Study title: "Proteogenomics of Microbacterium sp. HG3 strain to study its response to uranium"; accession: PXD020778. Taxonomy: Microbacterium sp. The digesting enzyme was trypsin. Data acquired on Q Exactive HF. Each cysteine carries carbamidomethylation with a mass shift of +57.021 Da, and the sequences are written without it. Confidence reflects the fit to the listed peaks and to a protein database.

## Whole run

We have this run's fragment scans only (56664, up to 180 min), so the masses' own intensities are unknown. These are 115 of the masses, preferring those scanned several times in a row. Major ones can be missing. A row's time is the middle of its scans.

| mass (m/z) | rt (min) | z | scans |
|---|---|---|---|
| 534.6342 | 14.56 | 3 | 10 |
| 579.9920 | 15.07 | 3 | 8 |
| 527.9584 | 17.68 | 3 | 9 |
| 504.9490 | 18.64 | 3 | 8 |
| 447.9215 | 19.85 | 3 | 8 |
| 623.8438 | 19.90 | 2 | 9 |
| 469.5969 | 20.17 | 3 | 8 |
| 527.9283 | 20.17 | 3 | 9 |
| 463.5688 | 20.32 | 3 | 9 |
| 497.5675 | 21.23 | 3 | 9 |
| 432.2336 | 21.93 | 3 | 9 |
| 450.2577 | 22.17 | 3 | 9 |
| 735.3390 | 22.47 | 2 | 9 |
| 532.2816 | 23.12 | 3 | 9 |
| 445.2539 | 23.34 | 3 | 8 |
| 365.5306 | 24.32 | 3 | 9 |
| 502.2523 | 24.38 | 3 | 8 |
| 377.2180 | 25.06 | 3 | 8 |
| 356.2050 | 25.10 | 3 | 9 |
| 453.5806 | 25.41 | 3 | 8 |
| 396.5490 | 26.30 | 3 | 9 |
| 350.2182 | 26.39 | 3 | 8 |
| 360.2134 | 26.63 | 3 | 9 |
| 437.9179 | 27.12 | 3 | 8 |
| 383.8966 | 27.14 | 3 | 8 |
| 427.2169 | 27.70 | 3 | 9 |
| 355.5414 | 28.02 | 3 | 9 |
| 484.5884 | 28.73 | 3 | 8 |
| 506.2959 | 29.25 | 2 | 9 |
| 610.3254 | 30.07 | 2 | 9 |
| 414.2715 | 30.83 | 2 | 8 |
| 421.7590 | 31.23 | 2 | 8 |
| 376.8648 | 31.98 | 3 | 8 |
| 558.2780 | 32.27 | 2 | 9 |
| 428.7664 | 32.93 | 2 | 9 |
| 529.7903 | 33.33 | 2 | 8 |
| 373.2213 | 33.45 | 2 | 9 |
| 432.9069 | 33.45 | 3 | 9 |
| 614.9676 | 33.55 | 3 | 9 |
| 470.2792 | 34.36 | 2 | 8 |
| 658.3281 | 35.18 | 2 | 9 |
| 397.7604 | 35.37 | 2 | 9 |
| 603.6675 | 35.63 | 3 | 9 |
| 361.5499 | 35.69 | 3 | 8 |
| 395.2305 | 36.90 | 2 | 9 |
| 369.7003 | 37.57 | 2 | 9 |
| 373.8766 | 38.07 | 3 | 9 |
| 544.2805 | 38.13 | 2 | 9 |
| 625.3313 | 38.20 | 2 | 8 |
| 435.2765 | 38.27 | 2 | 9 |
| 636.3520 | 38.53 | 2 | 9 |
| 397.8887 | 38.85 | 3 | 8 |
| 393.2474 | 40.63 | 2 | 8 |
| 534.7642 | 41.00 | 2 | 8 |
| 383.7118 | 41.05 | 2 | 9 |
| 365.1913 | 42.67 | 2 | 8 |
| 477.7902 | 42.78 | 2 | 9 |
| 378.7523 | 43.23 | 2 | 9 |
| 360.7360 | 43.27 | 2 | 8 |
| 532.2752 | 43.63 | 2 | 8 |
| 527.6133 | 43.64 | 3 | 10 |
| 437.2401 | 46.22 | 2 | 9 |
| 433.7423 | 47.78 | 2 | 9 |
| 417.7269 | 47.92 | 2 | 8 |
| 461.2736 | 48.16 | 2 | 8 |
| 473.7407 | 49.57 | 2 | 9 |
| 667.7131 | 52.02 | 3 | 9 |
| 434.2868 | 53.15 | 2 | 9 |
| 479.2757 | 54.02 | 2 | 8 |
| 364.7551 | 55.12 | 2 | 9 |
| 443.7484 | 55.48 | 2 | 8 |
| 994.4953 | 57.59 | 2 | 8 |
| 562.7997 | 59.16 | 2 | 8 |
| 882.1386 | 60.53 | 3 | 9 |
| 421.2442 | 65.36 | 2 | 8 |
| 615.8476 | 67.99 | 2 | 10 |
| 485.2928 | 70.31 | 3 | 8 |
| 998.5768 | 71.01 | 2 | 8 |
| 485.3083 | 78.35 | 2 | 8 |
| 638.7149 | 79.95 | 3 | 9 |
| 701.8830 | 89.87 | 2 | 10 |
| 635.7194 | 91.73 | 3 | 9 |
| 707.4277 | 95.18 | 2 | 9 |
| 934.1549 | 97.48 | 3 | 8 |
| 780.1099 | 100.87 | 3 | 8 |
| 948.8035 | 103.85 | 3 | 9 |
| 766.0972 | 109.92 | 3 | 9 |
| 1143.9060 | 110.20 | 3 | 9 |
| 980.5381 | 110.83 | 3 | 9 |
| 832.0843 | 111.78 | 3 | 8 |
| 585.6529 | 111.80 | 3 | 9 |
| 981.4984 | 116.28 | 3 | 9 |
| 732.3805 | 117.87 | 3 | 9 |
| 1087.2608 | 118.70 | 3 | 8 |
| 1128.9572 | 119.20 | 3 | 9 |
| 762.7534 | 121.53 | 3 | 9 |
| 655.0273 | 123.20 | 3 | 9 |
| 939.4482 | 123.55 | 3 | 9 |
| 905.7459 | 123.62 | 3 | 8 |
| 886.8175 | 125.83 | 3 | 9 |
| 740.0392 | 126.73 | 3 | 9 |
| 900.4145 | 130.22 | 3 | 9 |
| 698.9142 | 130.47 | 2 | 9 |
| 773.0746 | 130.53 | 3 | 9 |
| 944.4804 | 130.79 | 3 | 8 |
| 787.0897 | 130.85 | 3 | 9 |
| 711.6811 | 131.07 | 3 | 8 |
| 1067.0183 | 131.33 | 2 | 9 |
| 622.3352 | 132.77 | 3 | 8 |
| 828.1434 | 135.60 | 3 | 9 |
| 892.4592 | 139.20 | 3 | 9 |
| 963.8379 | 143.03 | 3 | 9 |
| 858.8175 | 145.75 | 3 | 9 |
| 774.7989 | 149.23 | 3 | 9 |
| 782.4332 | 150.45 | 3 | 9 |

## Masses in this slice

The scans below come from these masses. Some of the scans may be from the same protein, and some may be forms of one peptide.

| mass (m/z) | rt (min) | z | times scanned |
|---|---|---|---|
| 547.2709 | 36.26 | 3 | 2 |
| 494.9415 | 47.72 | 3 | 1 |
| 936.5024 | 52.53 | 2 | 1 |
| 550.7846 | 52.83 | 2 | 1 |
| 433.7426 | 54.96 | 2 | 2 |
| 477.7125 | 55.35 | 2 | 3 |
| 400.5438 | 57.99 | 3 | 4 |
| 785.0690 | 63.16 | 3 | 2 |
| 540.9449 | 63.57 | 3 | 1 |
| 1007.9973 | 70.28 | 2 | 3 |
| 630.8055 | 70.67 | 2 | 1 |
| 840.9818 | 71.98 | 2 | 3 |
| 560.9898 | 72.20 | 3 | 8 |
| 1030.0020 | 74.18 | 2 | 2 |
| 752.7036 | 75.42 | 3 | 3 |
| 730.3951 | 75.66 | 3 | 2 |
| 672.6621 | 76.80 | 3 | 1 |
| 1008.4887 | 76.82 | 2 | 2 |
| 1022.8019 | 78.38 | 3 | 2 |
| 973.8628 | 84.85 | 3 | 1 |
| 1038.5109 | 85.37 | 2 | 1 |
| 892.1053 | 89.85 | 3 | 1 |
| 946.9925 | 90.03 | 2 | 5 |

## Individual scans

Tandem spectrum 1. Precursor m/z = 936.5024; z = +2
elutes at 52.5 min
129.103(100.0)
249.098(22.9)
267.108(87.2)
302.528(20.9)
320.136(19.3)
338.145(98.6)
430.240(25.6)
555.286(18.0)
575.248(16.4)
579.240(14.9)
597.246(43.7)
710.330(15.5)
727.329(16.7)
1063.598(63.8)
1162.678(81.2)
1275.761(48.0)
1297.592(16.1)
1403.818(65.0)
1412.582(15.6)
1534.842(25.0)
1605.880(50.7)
Assignments: 430.240 is y4, 1063.598 is y10, 1162.678 is y11, 1275.761 is y12, 1403.818 is y14, 1534.842 is y15, 1605.880 is y16, 267.108 is b2, 338.145 is b3, 597.246 is b6, 710.330 is b7, 249.098 is b2-H2O, 320.136 is b3-H2O, 579.240 is b6-H2O
ID: EHAMGAIVNGIVLHGPTR, 90%

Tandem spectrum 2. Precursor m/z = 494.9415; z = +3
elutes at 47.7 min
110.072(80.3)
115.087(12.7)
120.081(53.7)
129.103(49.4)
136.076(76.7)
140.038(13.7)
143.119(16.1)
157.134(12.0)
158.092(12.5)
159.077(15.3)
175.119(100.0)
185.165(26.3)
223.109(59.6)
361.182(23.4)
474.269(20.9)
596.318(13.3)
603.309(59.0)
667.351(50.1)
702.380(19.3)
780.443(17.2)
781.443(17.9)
Assignments: 175.119 is y1, 361.182 is y3, 474.269 is y4, 603.309 is y5, 702.380 is y6, 596.318 is b6, 667.351 is b7, 780.443 is b8, 158.092 is y1-NH3, 781.443 is b8 iso1
ID: RPEAAAALVELGER as its M+1 isotope, 99%

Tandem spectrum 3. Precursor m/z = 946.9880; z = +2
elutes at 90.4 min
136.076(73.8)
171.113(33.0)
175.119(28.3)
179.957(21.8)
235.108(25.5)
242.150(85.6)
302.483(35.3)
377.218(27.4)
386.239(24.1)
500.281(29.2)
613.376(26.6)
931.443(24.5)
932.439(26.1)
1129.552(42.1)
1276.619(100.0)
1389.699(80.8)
Assignments: 386.239 is y4, 500.281 is y6, 613.376 is y7, 1129.552 is y12, 1276.619 is y13, 1389.699 is y14, 171.113 is b2, 242.150 is b3, 377.218 is y9-H2O 2+, 235.108 is int AY, 136.076 is imm Y
ID: GLAYVLFNEDGTLGGPAAK, 90%

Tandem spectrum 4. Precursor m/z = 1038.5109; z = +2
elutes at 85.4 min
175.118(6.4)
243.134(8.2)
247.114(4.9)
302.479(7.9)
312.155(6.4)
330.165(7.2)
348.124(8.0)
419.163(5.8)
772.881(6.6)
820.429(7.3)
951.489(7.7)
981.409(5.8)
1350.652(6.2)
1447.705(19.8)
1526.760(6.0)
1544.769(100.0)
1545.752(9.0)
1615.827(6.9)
Assignments: 175.118 is y1, 820.429 is y7, 1350.652 is y12, 1447.705 is y13, 1544.769 is y14, 772.881 is y14 2+, 1615.827 is y15, 330.165 is b3, 1526.760 is y14-H2O, 312.155 is b3-H2O, 348.124 is int SEM
ID: LSEMAPPSSIQDAWSSTLR, 90%

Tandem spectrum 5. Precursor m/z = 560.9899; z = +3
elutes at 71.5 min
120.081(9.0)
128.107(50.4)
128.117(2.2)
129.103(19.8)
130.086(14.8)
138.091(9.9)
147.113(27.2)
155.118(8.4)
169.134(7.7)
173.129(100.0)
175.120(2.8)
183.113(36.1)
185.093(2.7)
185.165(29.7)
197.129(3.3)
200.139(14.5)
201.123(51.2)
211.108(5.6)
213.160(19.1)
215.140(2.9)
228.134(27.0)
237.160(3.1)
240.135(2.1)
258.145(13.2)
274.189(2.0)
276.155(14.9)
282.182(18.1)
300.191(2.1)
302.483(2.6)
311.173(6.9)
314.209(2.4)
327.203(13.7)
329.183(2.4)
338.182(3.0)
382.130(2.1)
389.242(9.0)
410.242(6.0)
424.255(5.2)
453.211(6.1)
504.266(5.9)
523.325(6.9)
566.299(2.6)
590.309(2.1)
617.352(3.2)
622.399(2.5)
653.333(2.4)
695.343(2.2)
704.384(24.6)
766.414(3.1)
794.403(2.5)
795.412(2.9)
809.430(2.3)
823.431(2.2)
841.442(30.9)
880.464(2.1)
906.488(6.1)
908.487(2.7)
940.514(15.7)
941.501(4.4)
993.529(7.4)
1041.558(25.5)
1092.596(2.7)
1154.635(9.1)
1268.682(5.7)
Assignments: 147.113 is y1, 276.155 is y2, 389.242 is y3, 504.266 is y4, 617.352 is y5, 704.384 is y6, 841.442 is y7, 940.514 is y8, 1041.558 is y9, 1154.635 is y10, 1268.682 is y11, 201.123 is b2, 300.191 is b3, 129.103 is y1-H2O, 130.086 is y1-NH3, 258.145 is y2-H2O, 823.431 is y7-H2O, 183.113 is b2-H2O, 282.182 is b3-H2O, 622.399 is b6-H2O, 173.129 is a2, 185.165 is int VL-CO, 197.129 is int LT-H2O, 200.139 is int LN-CO, 213.160 is int VL, 215.140 is int LT, 228.134 is int LN, 311.173 is int NLT-H2O, 314.209 is int TVL, 327.203 is int VLN, 329.183 is int NLT, 338.182 is int TVH, 453.211 is int HSID
ID: VTVLNLTVHSIDIEK, 99%

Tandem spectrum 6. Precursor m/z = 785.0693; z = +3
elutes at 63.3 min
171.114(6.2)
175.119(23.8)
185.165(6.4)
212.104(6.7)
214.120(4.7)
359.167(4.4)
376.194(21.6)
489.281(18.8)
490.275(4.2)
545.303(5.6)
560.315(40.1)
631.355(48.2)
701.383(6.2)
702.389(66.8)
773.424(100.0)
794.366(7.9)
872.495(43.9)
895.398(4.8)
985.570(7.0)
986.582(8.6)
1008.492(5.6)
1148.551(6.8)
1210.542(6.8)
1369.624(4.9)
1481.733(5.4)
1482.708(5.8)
Assignments: 175.119 is y1, 376.194 is y3, 489.281 is y4, 560.315 is y5, 631.355 is y6, 702.389 is y7, 773.424 is y8, 872.495 is y9, 985.570 is y10, 794.366 is b7, 895.398 is b8, 1008.492 is b9, 1210.542 is b11, 359.167 is y3-NH3, 171.114 is int VA, 214.120 is int AAA, 986.582 is y10 iso1
ID: YEAHHGVTISDSALVAAAALSNR, 99%

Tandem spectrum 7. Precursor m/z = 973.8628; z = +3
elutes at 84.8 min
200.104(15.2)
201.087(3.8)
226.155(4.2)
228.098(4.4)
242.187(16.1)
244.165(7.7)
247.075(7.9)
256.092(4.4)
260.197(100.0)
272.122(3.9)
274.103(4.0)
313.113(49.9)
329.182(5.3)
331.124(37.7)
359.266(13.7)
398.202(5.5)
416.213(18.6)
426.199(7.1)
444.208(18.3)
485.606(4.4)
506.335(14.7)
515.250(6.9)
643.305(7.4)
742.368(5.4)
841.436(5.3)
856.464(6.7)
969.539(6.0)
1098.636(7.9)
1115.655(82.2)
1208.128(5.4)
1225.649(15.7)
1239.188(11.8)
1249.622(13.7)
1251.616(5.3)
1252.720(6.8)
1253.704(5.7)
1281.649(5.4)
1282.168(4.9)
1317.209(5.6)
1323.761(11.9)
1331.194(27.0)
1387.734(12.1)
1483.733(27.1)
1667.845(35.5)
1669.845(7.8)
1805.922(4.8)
Assignments: 260.197 is y2, 359.266 is y3, 506.335 is y4, 1115.655 is y9, 1252.720 is y10, 1323.761 is y11, 274.103 is b3, 331.124 is b4, 444.208 is b5, 515.250 is b6, 643.305 is b7, 742.368 is b8, 841.436 is b9, 1225.649 is b12, 1483.733 is b14, 1667.845 is b16, 242.187 is y2-H2O, 1098.636 is y9-NH3, 256.092 is b3-H2O, 313.113 is b4-H2O, 426.199 is b5-H2O, 416.213 is a5, 200.104 is int AQ, 329.182 is int ASGI
ID: DASGIAQVVIRDEEIAHPLRNEFVLK, 99%

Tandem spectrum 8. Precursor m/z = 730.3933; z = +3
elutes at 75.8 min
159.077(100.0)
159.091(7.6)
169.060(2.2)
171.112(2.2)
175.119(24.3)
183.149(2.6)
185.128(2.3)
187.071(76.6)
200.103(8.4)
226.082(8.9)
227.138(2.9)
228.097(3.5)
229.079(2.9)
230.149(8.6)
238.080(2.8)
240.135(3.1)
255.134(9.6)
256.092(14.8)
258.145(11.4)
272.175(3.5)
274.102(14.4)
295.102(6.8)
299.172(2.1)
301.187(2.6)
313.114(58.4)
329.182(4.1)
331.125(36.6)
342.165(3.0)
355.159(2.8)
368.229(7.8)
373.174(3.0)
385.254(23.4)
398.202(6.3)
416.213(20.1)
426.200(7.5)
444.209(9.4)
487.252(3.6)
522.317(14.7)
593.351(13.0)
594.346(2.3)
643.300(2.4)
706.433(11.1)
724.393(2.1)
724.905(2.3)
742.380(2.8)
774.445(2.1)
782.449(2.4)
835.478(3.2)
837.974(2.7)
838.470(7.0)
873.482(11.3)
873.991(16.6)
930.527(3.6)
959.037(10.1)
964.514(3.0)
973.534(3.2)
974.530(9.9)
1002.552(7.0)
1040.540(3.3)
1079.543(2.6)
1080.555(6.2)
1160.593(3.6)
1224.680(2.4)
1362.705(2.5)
Relative to scan 7, the neutral mass is about 730.41 Da lighter. Shared peaks include that scan's b3, b4, b5, b7 and b8. Moved by the same mass: that scan's y9 to 385.254 (y3 here), y10 to 522.317 (y4 here), y11 to 593.351 (y5 here).
Assignments: 175.119 is y1, 385.254 is y3, 522.317 is y4, 593.351 is y5, 706.433 is y6, 835.478 is y7, 964.514 is y8, 1079.543 is y9, 724.393 is y12 2+, 837.974 is y14 2+, 873.482 is y15 2+, 187.071 is b2, 274.102 is b3, 331.125 is b4, 444.209 is b5, 643.300 is b7, 742.380 is b8, 368.229 is y3-NH3, 169.060 is b2-H2O, 256.092 is b3-H2O, 313.114 is b4-H2O, 426.200 is b5-H2O, 159.077 is a2, 416.213 is a5, 171.112 is int GI, 185.128 is int IA, 200.103 is int AQ, 240.135 is int SGI-H2O, 258.145 is int SGI, 299.172 is int AQV, 329.182 is int ASGI, 873.991 is y15 2+ iso1
ID: DASGIAQVVIRDEEIAHPLR, 99%

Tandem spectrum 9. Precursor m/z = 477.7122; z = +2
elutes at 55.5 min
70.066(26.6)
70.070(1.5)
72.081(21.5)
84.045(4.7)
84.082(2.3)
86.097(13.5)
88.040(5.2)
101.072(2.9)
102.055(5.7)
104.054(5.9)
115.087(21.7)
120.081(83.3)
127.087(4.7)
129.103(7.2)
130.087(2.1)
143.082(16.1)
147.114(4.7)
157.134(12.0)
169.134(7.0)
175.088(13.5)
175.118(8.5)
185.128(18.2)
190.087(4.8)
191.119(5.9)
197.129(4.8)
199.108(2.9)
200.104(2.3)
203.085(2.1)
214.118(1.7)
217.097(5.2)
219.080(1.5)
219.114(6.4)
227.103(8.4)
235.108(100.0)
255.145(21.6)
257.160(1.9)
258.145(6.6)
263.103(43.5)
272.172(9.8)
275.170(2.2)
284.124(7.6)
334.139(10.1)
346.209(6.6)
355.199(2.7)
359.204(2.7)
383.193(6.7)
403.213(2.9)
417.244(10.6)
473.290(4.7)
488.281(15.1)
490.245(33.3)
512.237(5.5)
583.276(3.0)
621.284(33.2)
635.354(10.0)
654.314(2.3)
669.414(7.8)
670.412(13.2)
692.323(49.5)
Assignments: 175.118 is y1, 272.172 is y2, 403.213 is y3, 490.245 is y4, 621.284 is y5, 692.323 is y6, 263.103 is b2, 334.139 is b3, 255.145 is y2-NH3, 88.040 is a1, 235.108 is a2, 191.119 is int FA-CO, 203.085 is int AM, 219.080 is int MS, 219.114 is int FA, 70.066 is imm P, 104.054 is imm M, 120.081 is imm F
ID: DFAMSMPR, 99%

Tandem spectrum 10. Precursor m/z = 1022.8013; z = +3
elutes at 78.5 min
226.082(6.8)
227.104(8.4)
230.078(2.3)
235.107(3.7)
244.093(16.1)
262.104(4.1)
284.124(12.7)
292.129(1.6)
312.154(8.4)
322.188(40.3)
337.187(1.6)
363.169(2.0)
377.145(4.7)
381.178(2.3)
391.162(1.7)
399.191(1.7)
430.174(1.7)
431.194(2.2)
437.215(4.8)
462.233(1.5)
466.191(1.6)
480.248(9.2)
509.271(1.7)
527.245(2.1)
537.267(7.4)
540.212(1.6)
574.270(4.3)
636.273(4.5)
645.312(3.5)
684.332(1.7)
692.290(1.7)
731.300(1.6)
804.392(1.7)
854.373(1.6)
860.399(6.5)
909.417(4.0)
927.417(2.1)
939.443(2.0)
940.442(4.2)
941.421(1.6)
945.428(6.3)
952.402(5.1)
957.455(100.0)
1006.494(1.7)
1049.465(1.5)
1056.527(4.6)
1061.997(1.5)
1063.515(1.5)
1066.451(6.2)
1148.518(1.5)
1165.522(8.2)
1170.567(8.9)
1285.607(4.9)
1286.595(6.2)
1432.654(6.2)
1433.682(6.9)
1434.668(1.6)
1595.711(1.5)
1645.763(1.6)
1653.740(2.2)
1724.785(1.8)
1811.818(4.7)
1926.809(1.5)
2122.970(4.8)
Assignments: 322.188 is y2, 437.215 is y3, 574.270 is y4, 645.312 is y5, 860.399 is y8, 957.455 is y9, 1056.527 is y10, 1170.567 is y11, 1285.607 is y12, 1432.654 is y13, 1595.711 is y14, 262.104 is b3, 466.191 is b5, 692.290 is b7, 945.428 is b10, 939.443 is y9-H2O, 940.442 is y9-NH3, 244.093 is b3-H2O, 391.162 is b4-H2O, 731.300 is b8-H2O, 927.417 is b10-H2O, 227.104 is int PE, 230.078 is int DN, 235.107 is int SF, 284.124 is int GPE, 292.129 is int SFG, 312.154 is int PVD, 377.145 is int FDN, 381.178 is int PEGP, 399.191 is int PVDS, 431.194 is int FGPE, 480.248 is int PEGPV, 527.245 is int PVDSAG, 540.212 is int YFDN
ID: SSSFGPEGPVPVDSAGYFDNVPGGTAHDFR, 99%

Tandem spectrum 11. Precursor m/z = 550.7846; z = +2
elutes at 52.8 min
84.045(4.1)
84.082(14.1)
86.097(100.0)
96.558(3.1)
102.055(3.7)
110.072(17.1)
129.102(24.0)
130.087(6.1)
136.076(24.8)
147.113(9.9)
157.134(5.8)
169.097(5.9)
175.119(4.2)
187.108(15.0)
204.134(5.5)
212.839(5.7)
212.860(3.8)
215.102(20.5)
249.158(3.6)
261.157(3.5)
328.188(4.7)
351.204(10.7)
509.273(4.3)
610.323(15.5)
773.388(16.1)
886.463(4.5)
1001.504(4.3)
Assignments: 147.113 is y1, 204.134 is y2, 351.204 is y3, 509.273 is y5, 610.323 is y6, 773.388 is y7, 886.463 is y8, 1001.504 is y9, 215.102 is b2, 328.188 is b3, 129.102 is y1-H2O, 130.087 is y1-NH3, 187.108 is a2, 84.082 is imm K-NH3, 86.097 is imm L/I, 136.076 is imm Y
ID: VDIYTGTFGK, 99%

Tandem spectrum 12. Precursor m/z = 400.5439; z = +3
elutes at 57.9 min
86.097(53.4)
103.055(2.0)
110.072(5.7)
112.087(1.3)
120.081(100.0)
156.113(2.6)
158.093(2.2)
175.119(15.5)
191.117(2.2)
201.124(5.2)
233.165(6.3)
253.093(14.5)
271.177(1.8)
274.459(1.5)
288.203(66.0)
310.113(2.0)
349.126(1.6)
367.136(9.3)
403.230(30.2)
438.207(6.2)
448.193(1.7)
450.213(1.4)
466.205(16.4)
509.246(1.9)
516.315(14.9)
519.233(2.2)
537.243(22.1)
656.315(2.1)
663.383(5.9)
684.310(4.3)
Assignments: 175.119 is y1, 288.203 is y2, 403.230 is y3, 516.315 is y4, 663.383 is y5, 253.093 is b2, 310.113 is b3, 367.136 is b4, 466.205 is b5, 537.243 is b6, 684.310 is b7, 158.093 is y1-NH3, 271.177 is y2-NH3, 349.126 is b4-H2O, 448.193 is b5-H2O, 519.233 is b6-H2O, 438.207 is a5, 509.246 is a6, 656.315 is a7, 86.097 is imm L/I, 110.072 is imm H, 112.087 is imm R-NH3, 120.081 is imm F
ID: DHGGVAFIDLR, 99%

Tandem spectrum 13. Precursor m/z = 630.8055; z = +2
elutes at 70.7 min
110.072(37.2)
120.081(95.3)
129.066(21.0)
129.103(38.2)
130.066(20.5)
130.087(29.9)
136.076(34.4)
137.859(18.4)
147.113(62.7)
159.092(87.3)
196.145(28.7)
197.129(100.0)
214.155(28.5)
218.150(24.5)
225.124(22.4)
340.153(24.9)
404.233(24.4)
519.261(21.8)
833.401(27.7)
Assignments: 147.113 is y1, 218.150 is y2, 404.233 is y3, 519.261 is y4, 833.401 is y6, 129.103 is y1-H2O, 130.087 is y1-NH3, 225.124 is b2-NH3, 340.153 is b3-NH3, 214.155 is a2, 159.092 is imm W
ID: QLDAWQDWAK, 99%

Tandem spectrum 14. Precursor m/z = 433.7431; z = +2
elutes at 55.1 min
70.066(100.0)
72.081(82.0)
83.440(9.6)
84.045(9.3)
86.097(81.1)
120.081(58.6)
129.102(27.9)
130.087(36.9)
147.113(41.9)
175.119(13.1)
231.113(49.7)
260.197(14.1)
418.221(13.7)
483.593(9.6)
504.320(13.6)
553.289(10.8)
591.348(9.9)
Assignments: 147.113 is y1, 260.197 is y2, 504.320 is y4, 591.348 is y5, 129.102 is y1-H2O, 130.087 is y1-NH3, 70.066 is imm P, 84.045 is imm Q-NH3, 86.097 is imm L/I, 120.081 is imm F
ID: QFSPFLK, 99%

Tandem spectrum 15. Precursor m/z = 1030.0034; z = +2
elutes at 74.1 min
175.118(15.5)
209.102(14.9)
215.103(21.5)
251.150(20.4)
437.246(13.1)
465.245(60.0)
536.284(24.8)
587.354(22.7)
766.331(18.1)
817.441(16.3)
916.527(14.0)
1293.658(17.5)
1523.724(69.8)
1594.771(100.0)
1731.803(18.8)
Assignments: 175.118 is y1, 587.354 is y5, 817.441 is y7, 916.527 is y8, 1293.658 is y11, 1523.724 is y13, 1594.771 is y14, 1731.803 is y15, 215.103 is b2, 465.245 is b4, 536.284 is b5, 766.331 is b7, 209.102 is int HA, 251.150 is int LH
ID: DVLHADDFTEVETPTLTR, 99%

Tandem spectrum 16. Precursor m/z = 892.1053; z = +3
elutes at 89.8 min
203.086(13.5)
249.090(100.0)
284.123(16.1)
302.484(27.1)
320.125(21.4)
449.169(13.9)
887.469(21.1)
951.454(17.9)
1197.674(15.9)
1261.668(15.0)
Assignments: 951.454 is y9, 249.090 is b2, 320.125 is b3, 449.169 is b4, 284.123 is int PGE
ID: M[Oxidation]TAEGFDLLPGEHPIVPVM[Oxidation]FGDAAK, 60%

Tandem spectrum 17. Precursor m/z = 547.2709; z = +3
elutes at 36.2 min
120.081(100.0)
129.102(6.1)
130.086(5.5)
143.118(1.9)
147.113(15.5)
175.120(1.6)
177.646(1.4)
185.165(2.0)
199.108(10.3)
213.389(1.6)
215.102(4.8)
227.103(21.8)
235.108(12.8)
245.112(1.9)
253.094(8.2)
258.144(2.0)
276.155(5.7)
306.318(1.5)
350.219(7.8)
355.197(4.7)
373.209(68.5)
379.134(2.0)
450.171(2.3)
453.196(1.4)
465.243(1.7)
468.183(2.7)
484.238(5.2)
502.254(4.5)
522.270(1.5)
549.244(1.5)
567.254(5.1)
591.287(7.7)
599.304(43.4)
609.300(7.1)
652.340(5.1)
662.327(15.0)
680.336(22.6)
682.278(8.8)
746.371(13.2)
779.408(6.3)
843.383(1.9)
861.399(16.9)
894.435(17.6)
Assignments: 147.113 is y1, 276.155 is y2, 373.209 is y3, 502.254 is y4, 599.304 is y5, 746.371 is y6, 861.399 is y7, 350.219 is b3, 465.243 is b4, 522.270 is b5, 609.300 is b6, 680.336 is b7, 779.408 is b8, 894.435 is b9, 129.102 is y1-H2O, 130.086 is y1-NH3, 258.144 is y2-H2O, 355.197 is y3-H2O, 484.238 is y4-H2O, 843.383 is y7-H2O, 591.287 is b6-H2O, 662.327 is b7-H2O, 185.165 is a2, 652.340 is a7, 199.108 is int PE-CO, 215.102 is int VD, 227.103 is int PE, 253.094 is int HD, 453.196 is int PEPE, 120.081 is imm F
ID: LVHDGSAVDFPEPEK, 99%

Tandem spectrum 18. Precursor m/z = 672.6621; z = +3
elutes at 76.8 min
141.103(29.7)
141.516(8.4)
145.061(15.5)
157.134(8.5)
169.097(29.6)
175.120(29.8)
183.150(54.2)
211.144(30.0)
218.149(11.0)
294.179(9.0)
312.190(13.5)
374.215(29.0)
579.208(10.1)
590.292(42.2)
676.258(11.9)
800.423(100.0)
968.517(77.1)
Assignments: 175.120 is y1, 374.215 is y3, 590.292 is y5, 800.423 is y7, 968.517 is y9, 145.061 is b2, 579.208 is b6, 676.258 is b7, 141.103 is int AP-CO, 169.097 is int AP, 183.150 is int PL-CO, 211.144 is int PL, 294.179 is int PLT-H2O, 312.190 is int PLT
ID: SGN[Deamidated]GFDPLTSAPAPITDAQR, 90%

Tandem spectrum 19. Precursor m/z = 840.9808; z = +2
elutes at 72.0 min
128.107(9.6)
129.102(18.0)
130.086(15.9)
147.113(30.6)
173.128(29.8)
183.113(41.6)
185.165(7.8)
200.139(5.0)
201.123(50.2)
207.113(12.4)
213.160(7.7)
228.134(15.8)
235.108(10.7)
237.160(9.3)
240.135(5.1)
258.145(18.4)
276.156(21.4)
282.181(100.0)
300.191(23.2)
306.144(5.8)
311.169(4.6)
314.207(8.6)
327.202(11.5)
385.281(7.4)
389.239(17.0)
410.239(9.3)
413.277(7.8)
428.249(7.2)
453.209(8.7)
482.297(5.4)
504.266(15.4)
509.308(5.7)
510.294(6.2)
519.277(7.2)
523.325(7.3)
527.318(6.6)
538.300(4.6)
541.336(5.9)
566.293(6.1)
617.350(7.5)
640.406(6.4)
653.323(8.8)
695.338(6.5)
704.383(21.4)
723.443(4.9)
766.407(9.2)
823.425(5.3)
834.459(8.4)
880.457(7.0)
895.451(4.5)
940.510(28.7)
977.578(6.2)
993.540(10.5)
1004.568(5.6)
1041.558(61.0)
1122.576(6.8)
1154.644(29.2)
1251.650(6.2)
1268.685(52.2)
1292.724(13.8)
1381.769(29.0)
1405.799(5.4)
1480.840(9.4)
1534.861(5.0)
The same neutral mass as scan 5, in a different charge state and at about the same time. Recurring here: scan 5's y3, y4, y5, y6, y8, y9, y10 and y11.
Assignments: 147.113 is y1, 276.156 is y2, 389.239 is y3, 504.266 is y4, 617.350 is y5, 704.383 is y6, 940.510 is y8, 1041.558 is y9, 1154.644 is y10, 1268.685 is y11, 1381.769 is y12, 1480.840 is y13, 201.123 is b2, 300.191 is b3, 413.277 is b4, 527.318 is b5, 640.406 is b6, 977.578 is b9, 1292.724 is b12, 1405.799 is b13, 1534.861 is b14, 129.102 is y1-H2O, 130.086 is y1-NH3, 258.145 is y2-H2O, 823.425 is y7-H2O, 1251.650 is y11-NH3, 183.113 is b2-H2O, 282.181 is b3-H2O, 509.308 is b5-H2O, 510.294 is b5-NH3, 723.443 is b7-H2O, 173.128 is a2, 385.281 is a4, 185.165 is int VL-CO, 200.139 is int LN-CO, 213.160 is int VL, 228.134 is int LN, 314.207 is int TVL, 327.202 is int VLN, 428.249 is int TVLN, 453.209 is int HSID
ID: VTVLNLTVHSIDIEK, 99%
Likely also present: SFAEENGLTTIGDLSK, charge 2, m/z 841.42; its peaks: 235.108 is b2, 306.144 is b3, 519.277 is y5, 834.459 is y8, 1004.568 is y10

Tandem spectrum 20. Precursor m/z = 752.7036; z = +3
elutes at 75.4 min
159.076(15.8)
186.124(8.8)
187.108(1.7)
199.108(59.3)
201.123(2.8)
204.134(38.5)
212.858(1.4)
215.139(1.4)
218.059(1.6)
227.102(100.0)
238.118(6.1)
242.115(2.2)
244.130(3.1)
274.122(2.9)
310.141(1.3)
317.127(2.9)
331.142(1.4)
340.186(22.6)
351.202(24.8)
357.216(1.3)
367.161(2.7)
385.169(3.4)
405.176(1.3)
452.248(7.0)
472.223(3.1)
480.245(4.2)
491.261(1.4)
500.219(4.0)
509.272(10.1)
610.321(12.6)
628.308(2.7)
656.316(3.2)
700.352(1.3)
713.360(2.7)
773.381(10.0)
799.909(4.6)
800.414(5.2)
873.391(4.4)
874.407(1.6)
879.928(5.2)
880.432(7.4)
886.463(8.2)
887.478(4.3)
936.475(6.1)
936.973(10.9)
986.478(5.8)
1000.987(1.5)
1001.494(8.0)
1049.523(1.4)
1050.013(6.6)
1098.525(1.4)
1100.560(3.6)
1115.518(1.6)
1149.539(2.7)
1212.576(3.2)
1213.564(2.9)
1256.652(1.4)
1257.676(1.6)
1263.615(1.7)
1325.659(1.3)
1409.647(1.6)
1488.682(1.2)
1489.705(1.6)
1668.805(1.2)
Compared with scan 11, the neutral mass is about 1155.53 Da heavier. Shared peaks include that scan's y2, y3, y5, y6, y7, y8 and y9.
Assignments: 204.134 is y2, 351.202 is y3, 452.248 is y4, 509.272 is y5, 610.321 is y6, 773.381 is y7, 886.463 is y8, 1001.494 is y9, 1100.560 is y10, 1256.652 is y11, 799.909 is y15 2+, 879.928 is y16 2+, 936.475 is y17 2+, 1000.987 is y18 2+, 1049.523 is y19 2+, 159.076 is b2, 385.169 is b4, 628.308 is b12 2+, 874.407 is b16 2+, 186.124 is y2-H2O, 187.108 is y2-NH3, 491.261 is y5-H2O, 713.360 is y13-NH3 2+, 238.118 is b3-H2O, 367.161 is b4-H2O, 480.245 is b5-H2O, 317.127 is int CGV, 331.142 is int LCG, 340.186 is int PEL, 500.219 is int PELC, 800.414 is y15 2+ iso1, 880.432 is y16 2+ iso1, 936.973 is y17 2+ iso1
ID: GTPELCGVADRVDIYTGTFGK, 99%

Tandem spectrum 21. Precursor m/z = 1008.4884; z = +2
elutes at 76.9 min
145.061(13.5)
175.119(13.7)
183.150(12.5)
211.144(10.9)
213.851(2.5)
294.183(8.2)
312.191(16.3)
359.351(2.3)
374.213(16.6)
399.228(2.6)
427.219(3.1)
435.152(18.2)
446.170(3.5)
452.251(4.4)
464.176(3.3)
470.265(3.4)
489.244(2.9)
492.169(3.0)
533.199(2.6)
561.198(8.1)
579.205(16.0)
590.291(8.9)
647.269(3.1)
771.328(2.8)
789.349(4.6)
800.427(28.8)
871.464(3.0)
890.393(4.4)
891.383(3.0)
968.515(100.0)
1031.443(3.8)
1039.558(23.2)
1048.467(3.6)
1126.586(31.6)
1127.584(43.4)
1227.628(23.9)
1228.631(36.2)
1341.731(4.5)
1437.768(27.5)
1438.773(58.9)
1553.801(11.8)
The same neutral mass as scan 18, in a different charge state and at about the same time. Recurring here: scan 18's b2, b6, y1, y3, y5, y7 and y9.
Assignments: 175.119 is y1, 374.213 is y3, 489.244 is y4, 590.291 is y5, 800.427 is y7, 871.464 is y8, 968.515 is y9, 1039.558 is y10, 1126.586 is y11, 1227.628 is y12, 1437.768 is y14, 145.061 is b2, 464.176 is b5, 579.205 is b6, 789.349 is b8, 890.393 is b9, 1048.467 is b11, 446.170 is b5-H2O, 561.198 is b6-H2O, 771.328 is b8-H2O, 1031.443 is b11-NH3, 183.150 is int PL-CO, 211.144 is int PL, 294.183 is int PLT-H2O, 312.191 is int PLT, 427.219 is int DPLT, 435.152 is int N[Deamidated]GFD, 470.265 is int PLTSA, 1127.584 is y11 iso1, 1228.631 is y12 iso1
ID: SGN[Deamidated]GFDPLTSAPAPITDAQR, 95%

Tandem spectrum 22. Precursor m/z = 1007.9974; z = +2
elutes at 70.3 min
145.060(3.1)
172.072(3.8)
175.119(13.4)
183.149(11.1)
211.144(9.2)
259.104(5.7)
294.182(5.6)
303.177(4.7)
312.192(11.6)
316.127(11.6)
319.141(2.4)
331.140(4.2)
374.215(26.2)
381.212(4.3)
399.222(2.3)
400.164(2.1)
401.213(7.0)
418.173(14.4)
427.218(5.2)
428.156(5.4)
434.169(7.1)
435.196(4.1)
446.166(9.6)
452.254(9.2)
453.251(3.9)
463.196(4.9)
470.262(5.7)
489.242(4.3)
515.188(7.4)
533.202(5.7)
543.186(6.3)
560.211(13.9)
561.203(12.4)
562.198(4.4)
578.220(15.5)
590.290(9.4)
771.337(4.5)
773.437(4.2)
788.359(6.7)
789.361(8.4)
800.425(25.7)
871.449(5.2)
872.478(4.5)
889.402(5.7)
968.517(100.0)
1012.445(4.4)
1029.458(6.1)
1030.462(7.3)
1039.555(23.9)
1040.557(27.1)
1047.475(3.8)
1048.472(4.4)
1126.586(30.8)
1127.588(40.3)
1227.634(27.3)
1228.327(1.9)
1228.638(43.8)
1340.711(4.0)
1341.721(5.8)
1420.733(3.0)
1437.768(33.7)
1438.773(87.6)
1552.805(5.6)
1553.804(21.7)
Relative to scan 21, this peptide measures about 0.98 Da lighter. Shared peaks include scan 21's y4, y5, y7, y9, y10, y11, y12 and y14. Shifted by that mass: that scan's b5 to 463.196, b6 to 578.220, b8 to 788.359, b9 to 889.402, b11 to 1047.475.
Assignments: 175.119 is y1, 303.177 is y2, 374.215 is y3, 489.242 is y4, 590.290 is y5, 800.425 is y7, 968.517 is y9, 1039.555 is y10, 1126.586 is y11, 1227.634 is y12, 1340.711 is y13, 1437.768 is y14, 1552.805 is y15, 145.060 is b2, 259.104 is b3, 316.127 is b4, 463.196 is b5, 578.220 is b6, 788.359 is b8, 889.402 is b9, 1047.475 is b11, 1420.733 is y14-NH3, 446.166 is b5-NH3, 560.211 is b6-H2O, 771.337 is b8-NH3, 1029.458 is b11-H2O, 435.196 is a5, 172.072 is int GN, 183.149 is int PL-CO, 211.144 is int PL, 294.182 is int PLT-H2O, 312.192 is int PLT, 319.141 is int NGF, 399.222 is int PLTS, 427.218 is int DPLT, 434.169 is int NGFD, 470.262 is int PLTSA, 1030.462 is b11-H2O iso1, 1040.557 is y10 iso1, 1048.472 is b11 iso1, 1127.588 is y11 iso1, 1341.721 is y13 iso1
ID: SGNGFDPLTSAPAPITDAQR, 99%

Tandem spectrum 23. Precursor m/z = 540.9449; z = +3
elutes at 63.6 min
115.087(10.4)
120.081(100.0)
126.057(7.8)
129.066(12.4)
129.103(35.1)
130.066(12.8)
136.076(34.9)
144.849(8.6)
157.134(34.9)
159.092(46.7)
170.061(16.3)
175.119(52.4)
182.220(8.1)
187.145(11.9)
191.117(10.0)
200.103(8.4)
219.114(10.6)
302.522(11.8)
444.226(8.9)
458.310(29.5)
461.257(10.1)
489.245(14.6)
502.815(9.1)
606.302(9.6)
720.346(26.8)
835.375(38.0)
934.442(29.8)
Assignments: 175.119 is y1, 606.302 is y5, 720.346 is y6, 835.375 is y7, 934.442 is y8, 219.114 is b2, 489.245 is b6, 191.117 is a2, 129.066 is int AG, 200.103 is int AAG, 120.081 is imm F, 159.092 is imm W
ID: FAAAGAVVVDNSSAWR, 90%

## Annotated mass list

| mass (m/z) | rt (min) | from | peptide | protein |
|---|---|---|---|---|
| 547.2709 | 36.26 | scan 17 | LVHDGSAVDFPEPEK | Aspartate-semialdehyde dehydrogenase (A0ACD4B3T0) |
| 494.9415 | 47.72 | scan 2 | RPEAAAALVELGER as its M+1 isotope | - |
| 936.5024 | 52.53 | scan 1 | EHAMGAIVNGIVLHGPTR | - |
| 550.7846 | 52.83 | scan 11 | VDIYTGTFGK | kbl |
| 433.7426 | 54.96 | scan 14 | QFSPFLK | - |
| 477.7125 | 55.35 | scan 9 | DFAMSMPR | tRNA (Adenine-N1)-methyltransferase (A0ACD4BB60) |
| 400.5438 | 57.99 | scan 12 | DHGGVAFIDLR | aspS |
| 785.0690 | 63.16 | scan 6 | YEAHHGVTISDSALVAAAALSNR | - |
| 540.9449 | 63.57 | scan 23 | FAAAGAVVVDNSSAWR | Aspartate-semialdehyde dehydrogenase (A0ACD4B3T0) |
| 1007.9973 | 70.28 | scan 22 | SGNGFDPLTSAPAPITDAQR | aspS |
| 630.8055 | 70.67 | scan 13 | QLDAWQDWAK | aspS |
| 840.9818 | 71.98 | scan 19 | VTVLNLTVHSIDIEK | - |
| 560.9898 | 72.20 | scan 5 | VTVLNLTVHSIDIEK | - |
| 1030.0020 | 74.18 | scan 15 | DVLHADDFTEVETPTLTR | aspS |
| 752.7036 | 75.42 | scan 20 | GTPELCGVADRVDIYTGTFGK | kbl |
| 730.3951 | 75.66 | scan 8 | DASGIAQVVIRDEEIAHPLR | aspS |
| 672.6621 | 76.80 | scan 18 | SGN[Deamidated]GFDPLTSAPAPITDAQR | aspS |
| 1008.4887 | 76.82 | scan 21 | SGN[Deamidated]GFDPLTSAPAPITDAQR | aspS |
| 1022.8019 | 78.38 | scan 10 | SSSFGPEGPVPVDSAGYFDNVPGGTAHDFR | - |
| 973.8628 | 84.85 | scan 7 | DASGIAQVVIRDEEIAHPLRNEFVLK | aspS |
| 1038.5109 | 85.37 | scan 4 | LSEMAPPSSIQDAWSSTLR | - |
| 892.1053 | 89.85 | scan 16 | M[Oxidation]TAEGFDLLPGEHPIVPVM[Oxidation]FGDAAK (uncertain) | kbl, if the peptide is right |
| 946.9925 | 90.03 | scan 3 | GLAYVLFNEDGTLGGPAAK | aspS |

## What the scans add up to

- Scans 3, 7, 8, 12, 13, 15, 18, 21 and 22: 7 peptides of Aspartate--tRNA ligase (aspS, A0ACD4B8C9, Microbacterium maritypicum). These scans cover residues 30-66, 152-169, 329-338, 344-362 and 560-579 of its 593 residues.
- Scans 11 and 20: 2 peptides of 2-amino-3-ketobutyrate coenzyme A ligase (kbl, A0AAD3X5W5, Microbacterium maritypicum). These scans cover residues 221-241 of its 392 residues. Scan 16 may belong here too.
- Scans 17 and 23: 2 peptides of Aspartate-semialdehyde dehydrogenase (NMQ05_13960, A0ACD4B3T0, Microbacterium maritypicum). These scans cover residues 90-105 and 191-205 of its 356 residues.